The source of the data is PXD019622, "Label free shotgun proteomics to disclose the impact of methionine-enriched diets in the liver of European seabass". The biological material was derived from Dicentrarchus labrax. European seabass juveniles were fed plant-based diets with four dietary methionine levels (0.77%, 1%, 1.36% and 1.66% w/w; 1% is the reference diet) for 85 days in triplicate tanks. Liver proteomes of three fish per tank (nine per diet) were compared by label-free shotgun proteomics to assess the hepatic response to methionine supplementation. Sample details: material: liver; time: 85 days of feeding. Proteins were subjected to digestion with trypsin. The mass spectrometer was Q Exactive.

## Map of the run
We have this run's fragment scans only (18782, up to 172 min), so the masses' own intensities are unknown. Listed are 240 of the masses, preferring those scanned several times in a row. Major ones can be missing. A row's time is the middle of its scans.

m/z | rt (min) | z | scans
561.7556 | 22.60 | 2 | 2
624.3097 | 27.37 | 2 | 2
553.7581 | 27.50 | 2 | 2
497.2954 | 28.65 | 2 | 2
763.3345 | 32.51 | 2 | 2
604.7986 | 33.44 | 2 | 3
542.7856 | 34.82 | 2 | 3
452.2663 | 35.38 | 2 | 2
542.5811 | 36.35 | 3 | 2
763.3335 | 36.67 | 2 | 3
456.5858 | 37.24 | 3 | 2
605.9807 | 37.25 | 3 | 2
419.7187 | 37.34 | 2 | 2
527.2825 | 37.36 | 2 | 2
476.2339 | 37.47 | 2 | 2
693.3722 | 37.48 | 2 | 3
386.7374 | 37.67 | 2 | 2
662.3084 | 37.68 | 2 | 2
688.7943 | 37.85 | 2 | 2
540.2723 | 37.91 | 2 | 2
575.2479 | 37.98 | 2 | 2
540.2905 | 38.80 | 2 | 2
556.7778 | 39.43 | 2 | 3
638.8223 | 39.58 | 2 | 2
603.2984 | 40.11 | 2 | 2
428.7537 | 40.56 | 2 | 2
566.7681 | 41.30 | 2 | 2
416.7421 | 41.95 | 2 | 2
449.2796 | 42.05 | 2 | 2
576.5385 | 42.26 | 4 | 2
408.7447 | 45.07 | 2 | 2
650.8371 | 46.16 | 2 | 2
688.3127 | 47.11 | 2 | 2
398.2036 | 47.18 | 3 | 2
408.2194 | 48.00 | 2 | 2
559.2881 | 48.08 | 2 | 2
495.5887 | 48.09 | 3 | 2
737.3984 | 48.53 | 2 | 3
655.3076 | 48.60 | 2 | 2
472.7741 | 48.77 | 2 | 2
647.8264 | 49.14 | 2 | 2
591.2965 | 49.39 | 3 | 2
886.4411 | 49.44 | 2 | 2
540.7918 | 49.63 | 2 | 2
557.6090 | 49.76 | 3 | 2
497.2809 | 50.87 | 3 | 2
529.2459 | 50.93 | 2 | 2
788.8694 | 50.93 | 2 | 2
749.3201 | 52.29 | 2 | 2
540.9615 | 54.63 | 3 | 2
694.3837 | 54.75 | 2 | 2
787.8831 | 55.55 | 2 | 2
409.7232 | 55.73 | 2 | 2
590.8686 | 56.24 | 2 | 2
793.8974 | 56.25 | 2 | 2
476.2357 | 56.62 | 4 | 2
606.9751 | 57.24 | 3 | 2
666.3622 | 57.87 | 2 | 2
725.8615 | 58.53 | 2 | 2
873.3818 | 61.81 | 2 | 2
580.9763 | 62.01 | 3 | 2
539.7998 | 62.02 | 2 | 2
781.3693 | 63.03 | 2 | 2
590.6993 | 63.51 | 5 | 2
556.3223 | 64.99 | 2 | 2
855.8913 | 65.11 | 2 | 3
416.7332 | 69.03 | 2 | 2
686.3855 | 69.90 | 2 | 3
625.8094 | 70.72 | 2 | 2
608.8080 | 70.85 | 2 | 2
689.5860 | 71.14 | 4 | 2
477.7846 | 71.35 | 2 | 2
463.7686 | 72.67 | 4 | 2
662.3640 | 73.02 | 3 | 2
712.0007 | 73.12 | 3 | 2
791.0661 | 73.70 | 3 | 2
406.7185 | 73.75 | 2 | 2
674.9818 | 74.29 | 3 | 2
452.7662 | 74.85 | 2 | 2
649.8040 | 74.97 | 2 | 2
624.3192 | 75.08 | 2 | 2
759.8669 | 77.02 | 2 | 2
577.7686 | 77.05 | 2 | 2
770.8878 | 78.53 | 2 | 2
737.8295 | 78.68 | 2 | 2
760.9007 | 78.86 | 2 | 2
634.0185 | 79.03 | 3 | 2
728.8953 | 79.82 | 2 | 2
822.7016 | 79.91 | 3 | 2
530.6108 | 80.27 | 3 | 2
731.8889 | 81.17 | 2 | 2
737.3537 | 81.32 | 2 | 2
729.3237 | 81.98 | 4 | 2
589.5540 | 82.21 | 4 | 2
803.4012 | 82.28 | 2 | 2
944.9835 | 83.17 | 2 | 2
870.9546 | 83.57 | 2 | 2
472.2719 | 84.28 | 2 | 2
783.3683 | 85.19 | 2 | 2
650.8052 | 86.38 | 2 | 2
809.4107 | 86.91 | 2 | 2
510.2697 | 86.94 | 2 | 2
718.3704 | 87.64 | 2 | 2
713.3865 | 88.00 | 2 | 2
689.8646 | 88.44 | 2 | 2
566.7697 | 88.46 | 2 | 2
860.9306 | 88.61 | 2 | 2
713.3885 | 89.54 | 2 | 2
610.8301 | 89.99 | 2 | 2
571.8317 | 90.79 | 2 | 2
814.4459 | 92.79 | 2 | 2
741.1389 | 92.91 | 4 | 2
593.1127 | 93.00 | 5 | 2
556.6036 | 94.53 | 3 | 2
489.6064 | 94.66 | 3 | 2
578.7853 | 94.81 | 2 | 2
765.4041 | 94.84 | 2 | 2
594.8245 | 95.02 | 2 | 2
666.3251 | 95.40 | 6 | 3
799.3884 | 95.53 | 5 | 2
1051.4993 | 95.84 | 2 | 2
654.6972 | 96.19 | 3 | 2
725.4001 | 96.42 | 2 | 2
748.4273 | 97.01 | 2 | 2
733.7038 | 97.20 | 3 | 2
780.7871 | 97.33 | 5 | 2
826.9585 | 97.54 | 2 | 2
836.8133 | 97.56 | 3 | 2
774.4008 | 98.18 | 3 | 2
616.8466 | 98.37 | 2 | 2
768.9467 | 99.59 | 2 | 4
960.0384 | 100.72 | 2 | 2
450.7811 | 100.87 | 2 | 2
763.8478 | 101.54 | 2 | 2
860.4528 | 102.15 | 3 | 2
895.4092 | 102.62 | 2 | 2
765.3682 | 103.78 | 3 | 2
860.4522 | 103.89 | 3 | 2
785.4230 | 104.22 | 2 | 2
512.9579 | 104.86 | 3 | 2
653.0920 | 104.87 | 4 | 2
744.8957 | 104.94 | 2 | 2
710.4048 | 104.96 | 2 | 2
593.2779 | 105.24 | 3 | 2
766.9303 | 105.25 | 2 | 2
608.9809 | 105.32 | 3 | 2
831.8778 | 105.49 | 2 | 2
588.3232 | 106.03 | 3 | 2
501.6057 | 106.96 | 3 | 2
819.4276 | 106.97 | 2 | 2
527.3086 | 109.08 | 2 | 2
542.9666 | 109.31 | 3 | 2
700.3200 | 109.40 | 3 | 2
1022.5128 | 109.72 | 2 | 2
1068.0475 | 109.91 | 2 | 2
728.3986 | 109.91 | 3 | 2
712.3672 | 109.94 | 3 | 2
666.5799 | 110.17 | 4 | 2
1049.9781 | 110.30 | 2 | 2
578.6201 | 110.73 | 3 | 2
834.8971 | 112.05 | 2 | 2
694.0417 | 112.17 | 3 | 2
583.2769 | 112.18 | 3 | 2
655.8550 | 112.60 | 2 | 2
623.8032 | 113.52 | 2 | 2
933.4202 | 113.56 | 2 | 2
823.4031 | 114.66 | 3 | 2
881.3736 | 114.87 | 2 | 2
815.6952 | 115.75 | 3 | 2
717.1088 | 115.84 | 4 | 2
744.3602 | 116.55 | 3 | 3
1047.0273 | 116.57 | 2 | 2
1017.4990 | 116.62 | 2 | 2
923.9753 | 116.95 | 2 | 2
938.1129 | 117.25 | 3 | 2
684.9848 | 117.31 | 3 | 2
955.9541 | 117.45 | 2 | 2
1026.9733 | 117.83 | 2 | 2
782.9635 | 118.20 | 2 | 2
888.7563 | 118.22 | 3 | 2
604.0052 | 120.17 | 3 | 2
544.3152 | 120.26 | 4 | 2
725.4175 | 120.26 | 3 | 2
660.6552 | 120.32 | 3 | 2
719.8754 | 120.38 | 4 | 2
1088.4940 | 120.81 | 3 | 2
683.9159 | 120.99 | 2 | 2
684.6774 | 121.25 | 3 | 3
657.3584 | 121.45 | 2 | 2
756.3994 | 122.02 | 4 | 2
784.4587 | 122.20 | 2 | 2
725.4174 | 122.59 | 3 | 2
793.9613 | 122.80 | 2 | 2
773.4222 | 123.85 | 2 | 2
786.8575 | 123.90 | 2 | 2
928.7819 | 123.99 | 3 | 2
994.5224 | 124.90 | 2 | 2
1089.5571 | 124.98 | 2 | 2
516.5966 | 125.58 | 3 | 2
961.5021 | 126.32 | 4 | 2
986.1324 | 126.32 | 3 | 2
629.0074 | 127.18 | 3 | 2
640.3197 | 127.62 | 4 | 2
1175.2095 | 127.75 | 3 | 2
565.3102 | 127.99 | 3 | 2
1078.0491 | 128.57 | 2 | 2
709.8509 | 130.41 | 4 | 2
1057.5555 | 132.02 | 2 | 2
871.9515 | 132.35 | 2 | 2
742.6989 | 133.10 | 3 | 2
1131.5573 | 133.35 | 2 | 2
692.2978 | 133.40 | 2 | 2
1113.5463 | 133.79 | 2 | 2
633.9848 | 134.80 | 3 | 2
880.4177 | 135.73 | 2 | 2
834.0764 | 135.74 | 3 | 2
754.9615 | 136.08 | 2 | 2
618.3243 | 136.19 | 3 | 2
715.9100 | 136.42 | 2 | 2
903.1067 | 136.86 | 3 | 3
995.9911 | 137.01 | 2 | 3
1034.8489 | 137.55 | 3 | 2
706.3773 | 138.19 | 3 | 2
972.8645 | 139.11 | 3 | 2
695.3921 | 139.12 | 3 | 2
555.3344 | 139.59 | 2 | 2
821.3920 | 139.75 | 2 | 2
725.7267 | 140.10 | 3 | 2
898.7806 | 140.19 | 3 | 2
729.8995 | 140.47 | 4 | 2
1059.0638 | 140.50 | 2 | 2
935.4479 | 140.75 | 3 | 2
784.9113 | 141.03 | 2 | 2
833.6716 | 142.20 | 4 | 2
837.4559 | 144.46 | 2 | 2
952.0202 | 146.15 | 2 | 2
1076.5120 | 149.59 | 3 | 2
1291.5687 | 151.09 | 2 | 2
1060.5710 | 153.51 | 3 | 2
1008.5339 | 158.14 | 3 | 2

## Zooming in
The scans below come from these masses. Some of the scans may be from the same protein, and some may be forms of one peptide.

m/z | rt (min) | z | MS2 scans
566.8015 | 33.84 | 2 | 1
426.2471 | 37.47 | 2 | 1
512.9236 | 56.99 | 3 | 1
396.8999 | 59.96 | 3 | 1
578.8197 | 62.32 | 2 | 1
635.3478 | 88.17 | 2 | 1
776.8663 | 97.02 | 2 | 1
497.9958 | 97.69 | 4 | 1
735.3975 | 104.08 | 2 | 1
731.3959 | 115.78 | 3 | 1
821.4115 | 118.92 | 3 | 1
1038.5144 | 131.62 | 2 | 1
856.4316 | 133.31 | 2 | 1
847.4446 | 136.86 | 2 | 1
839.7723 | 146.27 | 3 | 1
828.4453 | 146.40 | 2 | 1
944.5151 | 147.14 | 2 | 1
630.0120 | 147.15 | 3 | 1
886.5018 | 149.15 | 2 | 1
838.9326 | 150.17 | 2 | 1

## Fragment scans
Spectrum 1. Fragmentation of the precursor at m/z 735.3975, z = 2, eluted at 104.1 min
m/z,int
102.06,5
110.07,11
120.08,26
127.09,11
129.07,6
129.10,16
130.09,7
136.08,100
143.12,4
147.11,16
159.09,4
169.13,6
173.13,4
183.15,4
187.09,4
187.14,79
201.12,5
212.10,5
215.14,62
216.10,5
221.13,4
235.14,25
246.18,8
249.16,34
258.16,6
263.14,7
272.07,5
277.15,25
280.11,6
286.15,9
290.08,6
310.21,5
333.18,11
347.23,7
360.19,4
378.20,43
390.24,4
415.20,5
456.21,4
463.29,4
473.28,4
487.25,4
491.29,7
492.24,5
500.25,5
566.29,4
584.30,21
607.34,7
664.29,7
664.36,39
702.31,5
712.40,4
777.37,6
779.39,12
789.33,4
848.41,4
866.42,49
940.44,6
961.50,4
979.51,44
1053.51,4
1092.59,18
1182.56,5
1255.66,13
Annotation:
147.11,y1 +K
246.18,y2 +V
347.23,y3 +T
607.34,y5 +PY
664.36,y6 +G
779.39,y7 +D
866.42,y8 +S
979.51,y9 +L
1092.59,y10 +L
1255.66,y11 +Y
215.14,b2 +TL
378.20,b3 +Y
491.29,b4 +L
129.10,y1-H2O
130.09,y1-NH3
848.41,y8-H2O
961.50,y9-H2O
360.19,b3-H2O
473.28,b4-H2O
187.14,a2
463.29,a4
173.13,LS-CO internal
201.12,LS internal
249.16,LY-CO internal
277.15,LY internal
390.24,LYL internal
136.08,immonium Y
Best candidate: TLYLLSDGPYTVK (confident)

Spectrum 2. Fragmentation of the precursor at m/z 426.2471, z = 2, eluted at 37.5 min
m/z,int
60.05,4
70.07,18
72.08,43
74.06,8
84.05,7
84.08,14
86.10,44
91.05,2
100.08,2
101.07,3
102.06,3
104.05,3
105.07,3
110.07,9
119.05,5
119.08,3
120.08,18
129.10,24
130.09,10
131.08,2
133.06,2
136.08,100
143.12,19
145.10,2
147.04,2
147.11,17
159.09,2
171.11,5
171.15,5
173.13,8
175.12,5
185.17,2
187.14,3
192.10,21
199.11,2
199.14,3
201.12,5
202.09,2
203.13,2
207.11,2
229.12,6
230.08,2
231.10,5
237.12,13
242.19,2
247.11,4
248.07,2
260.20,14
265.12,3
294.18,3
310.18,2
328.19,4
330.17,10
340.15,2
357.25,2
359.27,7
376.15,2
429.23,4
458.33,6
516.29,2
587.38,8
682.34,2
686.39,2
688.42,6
Annotation:
147.11,y1 +K
260.20,y2 +L
359.27,y3 +V
458.33,y4 +V
587.38,y5 +E
688.42,y6 +T
265.12,b2 +YT
129.10,y1-H2O
130.09,y1-NH3
242.19,y2-H2O
247.11,b2-H2O
376.15,b3-H2O
237.12,a2
171.15,VV-CO internal
199.14,VV internal
201.12,EV-CO internal
229.12,EV internal
231.10,TE internal
310.18,EVV-H2O internal
328.19,EVV internal
330.17,TEV internal
429.23,TEVV internal
72.08,immonium V
74.06,immonium T
84.05,immonium E-H2O
84.08,immonium K-NH3
86.10,immonium L/I
102.06,immonium E
136.08,immonium Y
Best candidate: YTEVVLK (confident)

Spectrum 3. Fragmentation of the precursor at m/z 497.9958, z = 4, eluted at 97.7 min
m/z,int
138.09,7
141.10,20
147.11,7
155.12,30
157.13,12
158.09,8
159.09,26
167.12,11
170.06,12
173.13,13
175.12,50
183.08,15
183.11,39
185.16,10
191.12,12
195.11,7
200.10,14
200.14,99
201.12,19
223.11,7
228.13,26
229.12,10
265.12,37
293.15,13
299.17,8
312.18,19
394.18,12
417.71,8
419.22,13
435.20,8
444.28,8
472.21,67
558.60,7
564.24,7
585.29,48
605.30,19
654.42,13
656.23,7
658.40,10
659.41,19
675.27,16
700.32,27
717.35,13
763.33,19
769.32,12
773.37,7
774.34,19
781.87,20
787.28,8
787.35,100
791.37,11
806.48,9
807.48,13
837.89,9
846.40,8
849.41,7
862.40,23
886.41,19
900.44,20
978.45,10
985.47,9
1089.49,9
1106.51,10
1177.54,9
Annotation:
175.12,y1 +R
312.18,y2 +H
472.21,y3 +C[+57.0215]
585.29,y4 +I
293.15,y4++
700.32,y5 +D
787.35,y6 +S
394.18,y6++
900.44,y7 +I
717.35,y11++
781.87,y12++ +E
228.13,b2 +NL
299.17,b3 +A
158.09,y1-NH3
773.37,y12-NH3++
200.14,a2
173.13,IS-CO internal
183.11,IS-H2O internal
200.10,AQ internal
201.12,IS internal
229.12,DI internal
435.20,YRD internal
564.24,EYRD internal
Best candidate: NLAQEYRDVISDIC[+57.0215]HR (confident)

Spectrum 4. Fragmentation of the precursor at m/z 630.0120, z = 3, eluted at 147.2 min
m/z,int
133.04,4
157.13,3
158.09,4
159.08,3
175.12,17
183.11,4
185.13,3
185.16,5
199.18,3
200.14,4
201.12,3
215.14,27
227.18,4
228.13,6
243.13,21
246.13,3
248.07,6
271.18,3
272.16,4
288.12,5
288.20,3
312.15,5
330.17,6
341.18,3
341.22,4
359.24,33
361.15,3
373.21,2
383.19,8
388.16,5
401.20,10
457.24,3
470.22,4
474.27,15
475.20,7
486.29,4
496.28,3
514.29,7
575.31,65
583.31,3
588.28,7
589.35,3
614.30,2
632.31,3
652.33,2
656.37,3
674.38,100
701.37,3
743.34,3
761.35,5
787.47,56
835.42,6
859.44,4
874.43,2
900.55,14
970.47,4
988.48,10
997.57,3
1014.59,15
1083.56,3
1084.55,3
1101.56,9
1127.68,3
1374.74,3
Annotation:
175.12,y1 +R
288.20,y2 +L
359.24,y3 +A
474.27,y4 +D
575.31,y5 +T
674.38,y6 +V
787.47,y7 +L
900.55,y8 +L
1014.59,y9 +N
1127.68,y10 +L
1374.74,y12 +SC[+57.0215]
243.13,b2 +LE
330.17,b3 +S
401.20,b4 +A
514.29,b5 +L
761.35,b7 +SC[+57.0215]
874.43,b8 +L
988.48,b9 +N
1101.56,b10 +L
158.09,y1-NH3
271.18,y2-NH3
457.24,y4-NH3
656.37,y6-H2O
997.57,y9-NH3
312.15,b3-H2O
383.19,b4-H2O
496.28,b5-H2O
583.31,b6-H2O
743.34,b7-H2O
970.47,b9-H2O
1083.56,b10-H2O
215.14,a2
373.21,a4
486.29,a5
157.13,AL-CO internal
159.08,SA internal
183.11,LS-H2O internal
185.13,AL internal
199.18,LL-CO internal
200.14,LN-CO internal
201.12,LS internal
227.18,LL internal
228.13,LN internal
248.07,SC[+57.0215] internal
272.16,SAL internal
288.12,ESA internal
341.22,LNL internal
361.15,LSC[+57.0215] internal
388.16,C[+57.0215]LN internal
475.20,SC[+57.0215]LN internal
133.04,immonium C(cam)
Best candidate: LESALSC[+57.0215]LNLLVTDALR (confident)

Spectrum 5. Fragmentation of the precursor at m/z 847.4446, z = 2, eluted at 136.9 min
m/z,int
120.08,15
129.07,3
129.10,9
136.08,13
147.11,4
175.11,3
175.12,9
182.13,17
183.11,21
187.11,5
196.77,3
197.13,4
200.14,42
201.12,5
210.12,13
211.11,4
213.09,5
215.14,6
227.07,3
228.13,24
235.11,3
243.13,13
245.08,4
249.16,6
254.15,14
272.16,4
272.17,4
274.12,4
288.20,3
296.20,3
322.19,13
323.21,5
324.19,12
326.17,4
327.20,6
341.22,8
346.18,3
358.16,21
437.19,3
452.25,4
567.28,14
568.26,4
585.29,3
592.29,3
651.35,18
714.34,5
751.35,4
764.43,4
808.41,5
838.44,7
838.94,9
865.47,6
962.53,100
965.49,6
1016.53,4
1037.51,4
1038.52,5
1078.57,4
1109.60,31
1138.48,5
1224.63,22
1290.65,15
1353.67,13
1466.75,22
Annotation:
175.12,y1 +R
322.19,y2 +F
651.35,y5 +SLE
764.43,y6 +I
865.47,y7 +T
962.53,y8 +P
1109.60,y9 +F
1224.63,y10 +D
1353.67,y11 +E
1466.75,y12 +L
228.13,b2 +QV
341.22,b3 +L
585.29,b5 +ED
210.12,b2-H2O
211.11,b2-NH3
323.21,b3-H2O
324.19,b3-NH3
452.25,b4-H2O
567.28,b5-H2O
568.26,b5-NH3
714.34,b6-H2O
200.14,a2
838.44,prec-H2O++
838.94,prec-NH3++
183.11,IS-H2O internal
197.13,TI-H2O internal
201.12,IS internal
215.14,TI internal
227.07,ED-H2O internal
243.13,LE internal
245.08,ED internal
346.18,FPT internal
358.16,LED internal
120.08,immonium F
Best candidate: QVLEDFPTISLEFR (confident)

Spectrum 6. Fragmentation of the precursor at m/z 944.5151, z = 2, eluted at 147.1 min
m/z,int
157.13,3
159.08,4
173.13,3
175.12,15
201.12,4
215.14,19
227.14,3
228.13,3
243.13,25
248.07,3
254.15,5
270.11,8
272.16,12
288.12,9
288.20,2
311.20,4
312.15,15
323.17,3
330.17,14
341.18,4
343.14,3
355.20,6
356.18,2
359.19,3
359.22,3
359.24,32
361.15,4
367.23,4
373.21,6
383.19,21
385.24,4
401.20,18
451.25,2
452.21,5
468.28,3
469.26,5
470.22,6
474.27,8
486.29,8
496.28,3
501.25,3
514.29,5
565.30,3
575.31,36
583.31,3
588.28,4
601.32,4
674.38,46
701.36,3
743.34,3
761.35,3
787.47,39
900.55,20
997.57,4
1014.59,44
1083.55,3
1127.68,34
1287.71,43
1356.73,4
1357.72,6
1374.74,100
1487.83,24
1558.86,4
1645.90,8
The same neutral mass as scan 4, in a different charge state and at about the same time. The peaks in common include that scan's y4, y5, y6, y7, y8, y9, y10 and y12.
Annotation:
175.12,y1 +R
288.20,y2 +L
359.24,y3 +A
474.27,y4 +D
575.31,y5 +T
674.38,y6 +V
787.47,y7 +L
900.55,y8 +L
1014.59,y9 +N
1127.68,y10 +L
1287.71,y11 +C[+57.0215]
1374.74,y12 +S
1487.83,y13 +L
1558.86,y14 +A
1645.90,y15 +S
243.13,b2 +LE
330.17,b3 +S
401.20,b4 +A
514.29,b5 +L
601.32,b6 +S
761.35,b7 +C[+57.0215]
997.57,y9-NH3
1356.73,y12-H2O
1357.72,y12-NH3
312.15,b3-H2O
383.19,b4-H2O
496.28,b5-H2O
583.31,b6-H2O
743.34,b7-H2O
1083.55,b10-H2O
215.14,a2
373.21,a4
486.29,a5
159.08,SA internal
173.13,LS-CO internal
201.12,LS internal
228.13,LN internal
248.07,SC[+57.0215] internal
254.15,SAL-H2O internal
270.11,ESA-H2O internal
272.16,SAL internal
288.12,ESA internal
343.14,LSC[+57.0215]-H2O internal
359.19,SALS internal
361.15,LSC[+57.0215] internal
501.25,C[+57.0215]LNL internal
Best candidate: LESALSC[+57.0215]LNLLVTDALR (confident)

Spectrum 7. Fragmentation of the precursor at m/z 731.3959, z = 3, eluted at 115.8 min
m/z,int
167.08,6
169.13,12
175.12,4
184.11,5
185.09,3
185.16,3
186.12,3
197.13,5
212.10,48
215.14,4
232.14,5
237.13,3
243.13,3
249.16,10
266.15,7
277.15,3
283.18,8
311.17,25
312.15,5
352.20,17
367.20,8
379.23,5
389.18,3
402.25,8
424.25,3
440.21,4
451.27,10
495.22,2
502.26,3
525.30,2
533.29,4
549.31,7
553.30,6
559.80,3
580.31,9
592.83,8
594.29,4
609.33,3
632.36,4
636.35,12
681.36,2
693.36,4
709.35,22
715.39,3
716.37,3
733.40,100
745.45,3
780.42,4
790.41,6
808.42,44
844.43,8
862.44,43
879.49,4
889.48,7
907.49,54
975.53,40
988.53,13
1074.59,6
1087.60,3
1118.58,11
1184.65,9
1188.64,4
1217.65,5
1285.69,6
Annotation:
175.12,y1 +R
232.14,y2 +G
402.25,y4 +GI
549.31,y5 +F
636.35,y6 +S
733.40,y7 +P
367.20,y7++
862.44,y8 +E
975.53,y9 +I
1074.59,y10 +V
1188.64,y11 +N
1285.69,y12 +P
215.14,b2 +TL
352.20,b3 +H
451.27,b4 +V
580.31,b5 +E
709.35,b6 +E
808.42,b7 +V
907.49,b8 +V
1118.58,b10 +PN
559.80,b10++
1217.65,b11 +V
609.33,b11++
715.39,y7-H2O
716.37,y7-NH3
844.43,y8-H2O
197.13,b2-H2O
790.41,b7-H2O
889.48,b8-H2O
681.36,a6
780.42,a7
879.49,a8
167.08,PS-H2O internal
184.11,PN-CO internal
185.09,PS internal
212.10,PN internal
237.13,HV internal
243.13,IE internal
311.17,VPN internal
389.18,PSFG internal
424.25,PNVI internal
495.22,HVEE internal
502.26,PSFGI internal
553.30,PNVIE internal
Best candidate: TLHVEEVVPNVIEPSFGIGR (confident)

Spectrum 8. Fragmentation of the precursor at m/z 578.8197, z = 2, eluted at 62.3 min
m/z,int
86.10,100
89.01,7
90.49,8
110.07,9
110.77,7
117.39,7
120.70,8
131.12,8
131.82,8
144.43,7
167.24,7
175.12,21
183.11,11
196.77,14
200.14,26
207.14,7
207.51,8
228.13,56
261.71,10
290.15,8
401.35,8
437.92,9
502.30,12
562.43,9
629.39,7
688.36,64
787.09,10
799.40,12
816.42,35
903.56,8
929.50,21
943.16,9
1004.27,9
Annotation:
175.12,y1 +R
290.15,y2 +D
502.30,y4 +IV
688.36,y6 +GE
816.42,y7 +Q
929.50,y8 +L
228.13,b2 +IN
799.40,y7-NH3
200.14,a2
86.10,immonium L/I
Best candidate: INLQGEIVDR (confident)

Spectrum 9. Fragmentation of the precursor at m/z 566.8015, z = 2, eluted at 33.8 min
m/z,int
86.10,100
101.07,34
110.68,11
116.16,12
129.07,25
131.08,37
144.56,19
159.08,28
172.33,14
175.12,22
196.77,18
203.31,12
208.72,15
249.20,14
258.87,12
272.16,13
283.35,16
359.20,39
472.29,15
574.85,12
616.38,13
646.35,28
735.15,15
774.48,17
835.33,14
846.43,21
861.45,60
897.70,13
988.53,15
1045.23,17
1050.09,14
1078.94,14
Annotation:
175.12,y1 +R
359.20,y3 +PS
472.29,y4 +L
646.35,y6 +SS
861.45,y8 +SQ
159.08,b2 +SA
272.16,b3 +L
131.08,a2
86.10,immonium L/I
101.07,immonium Q
Best candidate: SALSQSSLPSR (confident)

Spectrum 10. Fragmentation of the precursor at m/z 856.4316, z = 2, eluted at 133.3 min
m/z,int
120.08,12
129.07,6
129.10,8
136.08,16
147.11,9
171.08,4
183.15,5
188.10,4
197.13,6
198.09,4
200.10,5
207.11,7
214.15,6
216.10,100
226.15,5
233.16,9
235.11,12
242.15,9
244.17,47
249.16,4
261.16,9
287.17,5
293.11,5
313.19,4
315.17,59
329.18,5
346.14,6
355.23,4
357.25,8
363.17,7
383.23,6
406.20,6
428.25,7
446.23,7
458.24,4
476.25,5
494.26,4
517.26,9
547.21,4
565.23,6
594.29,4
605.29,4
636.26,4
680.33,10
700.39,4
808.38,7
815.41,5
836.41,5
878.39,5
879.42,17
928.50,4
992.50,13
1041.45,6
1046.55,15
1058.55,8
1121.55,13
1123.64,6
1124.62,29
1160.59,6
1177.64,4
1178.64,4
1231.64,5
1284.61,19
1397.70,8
Annotation:
147.11,y1 +K
244.17,y2 +P
446.23,y4 +SD
517.26,y5 +A
680.33,y6 +Y
808.38,y7 +Q
879.42,y8 +A
992.50,y9 +L
1121.55,y10 +E
1284.61,y11 +Y
1397.70,y12 +L
216.10,b2 +TN
315.17,b3 +V
428.25,b4 +L
129.10,y1-H2O
226.15,y2-H2O
198.09,b2-H2O
188.10,a2
287.17,a3
200.10,AQ internal
207.11,YA-CO internal
235.11,YA internal
293.11,YE internal
313.19,LAQ internal
363.17,AQY internal
406.20,LYE internal
476.25,LAQY internal
136.08,immonium Y
Best candidate: TNVLYELAQYASDPK (confident)

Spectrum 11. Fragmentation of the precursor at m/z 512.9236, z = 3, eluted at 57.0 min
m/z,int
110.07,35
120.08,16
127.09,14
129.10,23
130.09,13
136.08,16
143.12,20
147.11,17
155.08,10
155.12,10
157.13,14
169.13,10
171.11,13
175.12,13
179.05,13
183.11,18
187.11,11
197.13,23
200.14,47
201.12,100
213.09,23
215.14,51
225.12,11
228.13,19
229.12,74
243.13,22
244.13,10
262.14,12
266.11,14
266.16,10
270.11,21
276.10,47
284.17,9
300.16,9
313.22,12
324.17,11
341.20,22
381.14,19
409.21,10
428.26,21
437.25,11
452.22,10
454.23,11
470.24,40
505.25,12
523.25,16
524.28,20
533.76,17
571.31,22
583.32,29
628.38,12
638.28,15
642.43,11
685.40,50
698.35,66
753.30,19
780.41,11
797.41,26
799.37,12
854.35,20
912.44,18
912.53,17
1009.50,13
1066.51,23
Annotation:
147.11,y1 +K
284.17,y2 +H
341.20,y3 +G
470.24,y4 +E
583.32,y5 +I
698.35,y6 +D
797.41,y7 +V
912.44,y8 +D
1009.50,y9 +P
505.25,y9++
1066.51,y10 +G
533.76,y10++
229.12,b2 +VE
129.10,y1-H2O
130.09,y1-NH3
266.16,y2-H2O
324.17,y3-NH3
201.12,a2
270.11,GPD internal
300.16,IEG internal
110.07,immonium H
Best candidate: VEIEGPDVDIEGHK (confident)

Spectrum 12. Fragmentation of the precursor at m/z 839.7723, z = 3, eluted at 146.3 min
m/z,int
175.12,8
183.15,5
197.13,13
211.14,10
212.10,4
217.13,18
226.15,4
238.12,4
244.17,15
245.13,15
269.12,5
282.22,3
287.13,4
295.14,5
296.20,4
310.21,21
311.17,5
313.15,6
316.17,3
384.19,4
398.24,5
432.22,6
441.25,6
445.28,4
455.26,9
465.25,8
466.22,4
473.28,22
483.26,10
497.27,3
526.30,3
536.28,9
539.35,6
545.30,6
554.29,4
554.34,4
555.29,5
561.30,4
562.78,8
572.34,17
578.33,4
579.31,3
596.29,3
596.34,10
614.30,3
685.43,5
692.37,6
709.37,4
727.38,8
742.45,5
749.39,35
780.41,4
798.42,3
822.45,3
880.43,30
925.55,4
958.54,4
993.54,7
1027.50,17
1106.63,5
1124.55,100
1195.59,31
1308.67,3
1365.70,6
Annotation:
175.12,y1 +R
432.22,y3 +QE
545.30,y4 +I
692.37,y5 +F
749.39,y6 +G
880.43,y7 +M
1027.50,y8 +F
1124.55,y9 +P
562.78,y9++
1195.59,y10 +A
1308.67,y11 +I
1365.70,y12 +G
287.13,b3 +ATN
384.19,b4 +P
483.26,b5 +V
596.34,b6 +I
727.38,b7 +M
269.12,b3-H2O
465.25,b5-H2O
466.22,b5-NH3
578.33,b6-H2O
579.31,b6-NH3
709.37,b7-H2O
822.45,b8-H2O
455.26,a5
197.13,PV internal
212.10,NP internal
217.13,PF-CO internal
245.13,PF internal
295.14,TNP-H2O internal
310.21,PVI internal
311.17,NPV internal
313.15,TNP internal
316.17,APF internal
441.25,PVIM internal
497.27,PGTGIA internal
554.34,PVIMI internal
Best candidate: ATNPVIMIGPGTGIAPFMGFIQER (confident)

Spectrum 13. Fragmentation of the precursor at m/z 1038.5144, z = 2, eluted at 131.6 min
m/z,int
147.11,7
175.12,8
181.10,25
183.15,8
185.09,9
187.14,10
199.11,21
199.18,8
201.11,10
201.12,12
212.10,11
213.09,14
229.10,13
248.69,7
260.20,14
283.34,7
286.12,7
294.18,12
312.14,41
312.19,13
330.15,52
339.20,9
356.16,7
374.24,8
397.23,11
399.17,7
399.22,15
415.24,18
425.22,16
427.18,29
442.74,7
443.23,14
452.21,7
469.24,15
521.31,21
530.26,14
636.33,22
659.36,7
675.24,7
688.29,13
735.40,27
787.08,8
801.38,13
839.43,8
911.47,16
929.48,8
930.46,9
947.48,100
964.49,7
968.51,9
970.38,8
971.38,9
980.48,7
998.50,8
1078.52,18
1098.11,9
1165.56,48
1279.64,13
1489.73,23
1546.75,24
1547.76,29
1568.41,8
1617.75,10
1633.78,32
Annotation:
147.11,y1 +K
260.20,y2 +L
374.24,y3 +N
521.31,y4 +F
636.33,y5 +D
735.40,y6 +V
947.48,y8 +PD
1078.52,y9 +M
1165.56,y10 +S
1489.73,y13 +PNI
1546.75,y14 +G
1633.78,y15 +S
229.10,b2 +MP
330.15,b3 +T
443.23,b4 +I
530.26,b5 +S
911.47,b9
998.50,b10 +S
929.48,y8-H2O
930.46,y8-NH3
312.14,b3-H2O
425.22,b4-H2O
980.48,b10-H2O
201.11,a2
415.24,a4
181.10,PT-H2O internal
185.09,PD-CO internal
199.11,PT internal
201.12,IS internal
212.10,PN internal
213.09,PD internal
294.18,PTI-H2O internal
312.19,PTI internal
356.16,SGPN internal
399.22,PTIS internal
427.18,PDVD internal
688.29,PDVDFN internal
1547.76,y14 13C
Best candidate: MPTISGPNISMPDVDFNLK (confident)

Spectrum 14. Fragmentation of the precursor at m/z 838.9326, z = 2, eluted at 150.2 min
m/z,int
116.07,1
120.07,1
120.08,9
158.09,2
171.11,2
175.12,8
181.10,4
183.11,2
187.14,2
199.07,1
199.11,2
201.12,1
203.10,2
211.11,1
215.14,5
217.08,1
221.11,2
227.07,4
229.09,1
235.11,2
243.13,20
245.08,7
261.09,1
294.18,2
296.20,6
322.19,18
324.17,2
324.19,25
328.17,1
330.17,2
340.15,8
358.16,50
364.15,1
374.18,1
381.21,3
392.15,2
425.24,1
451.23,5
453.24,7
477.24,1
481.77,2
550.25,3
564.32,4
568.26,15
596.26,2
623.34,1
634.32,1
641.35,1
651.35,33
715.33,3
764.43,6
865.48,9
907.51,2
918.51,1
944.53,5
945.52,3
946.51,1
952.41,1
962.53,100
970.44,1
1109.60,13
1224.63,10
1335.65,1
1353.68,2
Against scan 5, the neutral mass is about 17.02 Da lighter. Shared peaks include scan 5's y2, y5, y6, y7, y8, y9, y10 and y11. Shifted by that mass: that scan's b2 to 211.11, b3 to 324.19, b5 to 568.26.
Annotation:
175.12,y1 +R
322.19,y2 +F
451.23,y3 +E
564.32,y4 +L
651.35,y5 +S
764.43,y6 +I
865.48,y7 +T
962.53,y8 +P
481.77,y8++
1109.60,y9 +F
1224.63,y10 +D
1353.68,y11 +E
211.11,b2 +[-17.0265]-QV
324.19,b3 +L
453.24,b4 +E
568.26,b5 +D
715.33,b6 +F
158.09,y1-NH3
634.32,y5-NH3
944.53,y8-H2O
1335.65,y11-H2O
550.25,b5-H2O
183.11,a2
296.20,a3
425.24,a4
171.11,PT-CO internal
181.10,PT-H2O internal
187.14,TI-CO internal
199.11,PT internal
201.12,IS internal
215.14,TI internal
217.08,ED-CO internal
227.07,ED-H2O internal
243.13,LE internal
245.08,ED internal
330.17,SLE internal
340.15,LED-H2O internal
358.16,LED internal
392.15,EDF internal
477.24,SLEF internal
641.35,PTISLE internal
120.08,immonium F
Best candidate: [-17.0265]-QVLEDFPTISLEFR (confident)

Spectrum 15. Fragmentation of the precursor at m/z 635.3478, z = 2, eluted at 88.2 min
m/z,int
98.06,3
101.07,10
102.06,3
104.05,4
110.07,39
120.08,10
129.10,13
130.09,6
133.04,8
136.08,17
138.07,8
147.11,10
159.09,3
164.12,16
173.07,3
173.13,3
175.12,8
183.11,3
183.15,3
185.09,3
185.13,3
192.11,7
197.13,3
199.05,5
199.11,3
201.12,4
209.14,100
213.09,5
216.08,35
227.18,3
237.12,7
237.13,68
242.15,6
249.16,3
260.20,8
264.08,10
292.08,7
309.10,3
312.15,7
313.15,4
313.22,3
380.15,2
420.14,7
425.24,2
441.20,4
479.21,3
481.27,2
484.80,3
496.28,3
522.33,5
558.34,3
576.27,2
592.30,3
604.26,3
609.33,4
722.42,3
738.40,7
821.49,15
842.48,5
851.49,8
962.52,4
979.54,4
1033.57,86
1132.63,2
Annotation:
175.12,y1 +R
609.33,y5
722.42,y6 +I
821.49,y7 +V
1033.57,y9 +PD
1132.63,y10 +V
237.13,b2 +HV
209.14,a2
173.13,LS-CO internal
183.11,LS-H2O internal
185.09,PD-CO internal
185.13,IA internal
197.13,VP internal
201.12,LS internal
213.09,PD internal
312.15,VPD internal
425.24,PDVI internal
496.28,PDVIA internal
110.07,immonium H
136.08,immonium Y
Best candidate: HVPDVIAYLSR (fairly confident)
Probably co-isolated: C[+57.0215]MQLTDYVIK, charge 2, m/z 635.81; its peaks: y1 147.11, y2 260.20, b2 292.08, b3 420.14, y4 522.33, y6 738.40, y7 851.49, y8 979.54

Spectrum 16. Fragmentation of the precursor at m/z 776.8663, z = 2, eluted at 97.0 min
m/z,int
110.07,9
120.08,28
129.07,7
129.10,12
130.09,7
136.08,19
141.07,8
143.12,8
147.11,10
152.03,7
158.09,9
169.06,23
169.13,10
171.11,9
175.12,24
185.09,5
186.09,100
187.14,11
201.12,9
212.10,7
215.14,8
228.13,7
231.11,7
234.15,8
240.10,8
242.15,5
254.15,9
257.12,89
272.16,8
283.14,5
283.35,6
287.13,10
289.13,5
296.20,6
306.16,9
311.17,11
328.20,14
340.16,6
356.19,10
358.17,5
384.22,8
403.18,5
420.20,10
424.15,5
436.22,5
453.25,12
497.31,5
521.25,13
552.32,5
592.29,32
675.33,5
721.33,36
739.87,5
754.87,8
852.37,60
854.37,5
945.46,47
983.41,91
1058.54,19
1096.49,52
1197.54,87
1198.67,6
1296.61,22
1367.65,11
Annotation:
175.12,y1 +R
306.16,y2 +M
420.20,y3 +N
521.25,y4 +T
592.29,y5 +A
721.33,y6 +E
852.37,y7 +M
983.41,y8 +M
1096.49,y9 +L
1197.54,y10 +T
1296.61,y11 +V
1367.65,y12 +A
186.09,b2 +GQ
257.12,b3 +A
356.19,b4 +V
289.13,y2-NH3
403.18,y3-NH3
169.06,b2-NH3
240.10,b3-NH3
552.32,b6-H2O
158.09,a2
328.20,a4
143.12,AV-CO internal
171.11,AV internal
187.14,TL-CO internal
201.12,VT internal
215.14,TL internal
254.15,AVT-H2O internal
272.16,AVT internal
287.13,ATN internal
Best candidate: GQAVTLMMEATNMR (confident)

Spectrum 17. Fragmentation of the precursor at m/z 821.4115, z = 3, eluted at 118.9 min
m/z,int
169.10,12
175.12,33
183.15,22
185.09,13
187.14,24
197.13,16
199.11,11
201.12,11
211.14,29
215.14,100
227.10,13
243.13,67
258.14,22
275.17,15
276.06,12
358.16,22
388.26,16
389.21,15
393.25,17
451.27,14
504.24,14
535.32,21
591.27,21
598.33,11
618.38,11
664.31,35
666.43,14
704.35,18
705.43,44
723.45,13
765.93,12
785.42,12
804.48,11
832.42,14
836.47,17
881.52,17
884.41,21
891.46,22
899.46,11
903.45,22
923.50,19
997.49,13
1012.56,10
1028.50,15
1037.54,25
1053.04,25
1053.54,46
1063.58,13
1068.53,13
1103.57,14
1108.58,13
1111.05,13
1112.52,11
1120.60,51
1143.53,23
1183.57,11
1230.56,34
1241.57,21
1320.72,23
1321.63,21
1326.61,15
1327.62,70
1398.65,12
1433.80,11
Annotation:
275.17,y2 +QK
388.26,y3 +L
535.32,y4 +F
705.43,y6 +GL
836.47,y7 +M
923.50,y8 +S
1037.54,y9 +N
1108.58,y10 +A
1053.04,y19++
243.13,b2 +LE
358.16,b3 +D
1112.52,b10
1241.57,b11 +E
258.14,y2-NH3
215.14,a2
1053.54,y19++ 13C
Best candidate: LEDPEVGRDTELANSMGLFLQK (confident)

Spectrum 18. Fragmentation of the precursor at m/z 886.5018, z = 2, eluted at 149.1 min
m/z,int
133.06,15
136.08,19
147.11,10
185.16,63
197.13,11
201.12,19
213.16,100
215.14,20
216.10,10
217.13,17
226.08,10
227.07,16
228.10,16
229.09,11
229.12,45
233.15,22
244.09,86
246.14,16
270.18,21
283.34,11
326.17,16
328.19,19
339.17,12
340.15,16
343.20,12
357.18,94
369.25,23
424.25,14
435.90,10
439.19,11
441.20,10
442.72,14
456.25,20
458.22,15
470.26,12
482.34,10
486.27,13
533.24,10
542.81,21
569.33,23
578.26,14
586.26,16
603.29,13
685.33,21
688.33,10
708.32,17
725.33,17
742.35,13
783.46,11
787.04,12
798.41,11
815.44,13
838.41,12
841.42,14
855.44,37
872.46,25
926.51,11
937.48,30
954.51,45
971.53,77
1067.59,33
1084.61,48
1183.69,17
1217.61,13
Annotation:
233.15,y2 +LT
213.16,b2 +VI
815.44,b7
872.46,b8 +G
971.53,b9 +V
1084.61,b10 +I
1183.69,b11 +V
215.14,y2-H2O
343.20,y3-H2O
458.22,y4-H2O
783.46,y7-H2O
685.33,b6-NH3
798.41,b7-NH3
855.44,b8-NH3
954.51,b9-NH3
1067.59,b10-NH3
185.16,a2
270.18,LGV internal
328.19,VID internal
357.18,IDQ internal
369.25,GVIV internal
456.25,VIDQ internal
470.26,IDQL internal
Best candidate: VIFNNNLGVIVIDQLT (fairly confident)

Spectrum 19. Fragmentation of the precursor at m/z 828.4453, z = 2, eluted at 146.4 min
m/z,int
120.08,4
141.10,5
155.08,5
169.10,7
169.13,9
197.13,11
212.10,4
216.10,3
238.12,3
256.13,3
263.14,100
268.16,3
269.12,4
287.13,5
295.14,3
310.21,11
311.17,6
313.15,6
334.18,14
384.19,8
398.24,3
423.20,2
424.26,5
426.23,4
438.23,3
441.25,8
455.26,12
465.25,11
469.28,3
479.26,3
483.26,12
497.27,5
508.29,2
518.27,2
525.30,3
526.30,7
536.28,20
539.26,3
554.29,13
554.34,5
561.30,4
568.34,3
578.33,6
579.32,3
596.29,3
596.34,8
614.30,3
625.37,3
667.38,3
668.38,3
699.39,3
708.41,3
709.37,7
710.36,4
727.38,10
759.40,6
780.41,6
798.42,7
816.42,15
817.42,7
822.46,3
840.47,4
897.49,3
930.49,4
Against scan 12, this peptide measures about 861.42 Da lighter. The peaks in common include scan 12's b3, b4, b5, b6 and b7. Shifted by that mass: scan 12's y9 to 263.14 (y2 here), y10 to 334.18 (y3 here).
Annotation:
263.14,y2 +PF
334.18,y3 +A
759.40,y8
816.42,y9 +G
287.13,b3 +ATN
384.19,b4 +P
483.26,b5 +V
596.34,b6 +I
727.38,b7 +M
840.47,b8 +I
897.49,b9 +G
798.42,y9-H2O
155.08,b2-H2O
269.12,b3-H2O
465.25,b5-H2O
578.33,b6-H2O
579.32,b6-NH3
709.37,b7-H2O
710.36,b7-NH3
822.46,b8-H2O
455.26,a5
568.34,a6
699.39,a7
141.10,AP-CO internal
169.10,AP internal
169.13,PV-CO internal
197.13,PV internal
212.10,NP internal
216.10,TN internal
238.12,PGT-H2O internal
256.13,PGT internal
268.16,IGP internal
295.14,TNP-H2O internal
310.21,PVI internal
311.17,NPV internal
313.15,TNP internal
424.26,NPVI internal
426.23,PGTGI internal
441.25,PVIM internal
497.27,PGTGIA internal
554.34,PVIMI internal
120.08,immonium F
Best candidate: ATNPVIMIGPGTGIAPF (confident)

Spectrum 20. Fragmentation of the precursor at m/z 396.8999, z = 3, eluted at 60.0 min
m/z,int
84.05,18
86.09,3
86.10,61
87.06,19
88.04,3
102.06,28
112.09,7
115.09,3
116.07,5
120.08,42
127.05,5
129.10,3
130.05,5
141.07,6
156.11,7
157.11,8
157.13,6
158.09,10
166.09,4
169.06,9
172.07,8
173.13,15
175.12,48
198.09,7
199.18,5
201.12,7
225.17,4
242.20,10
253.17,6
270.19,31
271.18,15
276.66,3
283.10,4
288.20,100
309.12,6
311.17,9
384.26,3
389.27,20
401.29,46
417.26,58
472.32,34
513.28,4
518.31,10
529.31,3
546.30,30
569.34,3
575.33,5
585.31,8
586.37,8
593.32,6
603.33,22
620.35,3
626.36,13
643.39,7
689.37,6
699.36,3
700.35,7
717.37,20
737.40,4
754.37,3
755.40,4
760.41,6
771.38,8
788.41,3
Annotation:
175.12,y1 +R
288.20,y2 +L
401.29,y3 +L
472.32,y4 +A
717.37,b7
788.41,b8 +A
157.11,y1-H2O
158.09,y1-NH3
270.19,y2-H2O
271.18,y2-NH3
384.26,y3-NH3
699.36,b7-H2O
700.35,b7-NH3
771.38,b8-NH3
689.37,a7
86.10,immonium L/I
112.09,immonium R-NH3
Best candidate: MLRSAASALLR (leaning)

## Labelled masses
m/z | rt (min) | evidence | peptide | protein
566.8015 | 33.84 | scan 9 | SALSQSSLPSR | fdft1
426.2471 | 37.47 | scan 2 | YTEVVLK | NAD(P)(+)--arginine ADP-ribosyltransferase (A0A8C4E7F5)
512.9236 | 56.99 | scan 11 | VEIEGPDVDIEGHK | PDZ domain-containing protein (A0A8P4KK15)
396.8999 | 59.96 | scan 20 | MLRSAASALLR (uncertain) | Glycine--tRNA ligase (A0A8C4FCL3), if the peptide is right
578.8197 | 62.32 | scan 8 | INLQGEIVDR | add1
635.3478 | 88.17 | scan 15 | HVPDVIAYLSR | fdft1
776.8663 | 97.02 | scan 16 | GQAVTLMMEATNMR | fdft1
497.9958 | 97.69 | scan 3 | NLAQEYRDVISDIC[+57.0215]HR | fdft1
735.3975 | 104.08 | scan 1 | TLYLLSDGPYTVK | NAD(P)(+)--arginine ADP-ribosyltransferase (A0A8C4E7F5)
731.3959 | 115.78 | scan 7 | TLHVEEVVPNVIEPSFGIGR | Glycine--tRNA ligase (A0A8C4FCL3)
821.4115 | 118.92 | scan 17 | LEDPEVGRDTELANSMGLFLQK | fdft1
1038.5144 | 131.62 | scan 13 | MPTISGPNISMPDVDFNLK | PDZ domain-containing protein (A0A8P4KK15)
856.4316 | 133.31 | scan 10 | TNVLYELAQYASDPK | POR
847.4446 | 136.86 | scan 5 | QVLEDFPTISLEFR | fdft1
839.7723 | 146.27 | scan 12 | ATNPVIMIGPGTGIAPFMGFIQER | POR
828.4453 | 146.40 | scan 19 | ATNPVIMIGPGTGIAPF | POR
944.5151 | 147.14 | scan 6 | LESALSC[+57.0215]LNLLVTDALR | fdft1
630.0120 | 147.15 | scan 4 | LESALSC[+57.0215]LNLLVTDALR | fdft1
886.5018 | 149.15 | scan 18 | VIFNNNLGVIVIDQLT | Histamine N-methyltransferase (A0A8C4HZB9)
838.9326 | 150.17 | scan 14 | [-17.0265]-QVLEDFPTISLEFR | fdft1

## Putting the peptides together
- Scans 1 and 2: 2 peptides of NAD(P)(+)--arginine ADP-ribosyltransferase (A0A8C4E7F5). These scans cover residues 149-161 and 238-244 of its 258 residues.
- Scans 3, 4, 5, 6, 9, 14, 15, 16 and 17: 7 peptides of Squalene synthase (fdft1, A0A8C4F7X0). These scans cover residues 120-149, 192-213, 252-279, 319-332 and 370-380 of its 422 residues.
- Scans 10, 12 and 19: 3 peptides of NADPH--cytochrome P450 reductase (POR, A0A8C4E776). These scans cover residues 387-401 and 527-550 of its 681 residues.
- Scans 11 and 13: 2 peptides of PDZ domain-containing protein (A0A8P4KK15). These scans cover residues 2728-2746 and 3015-3028 of its 6551 residues.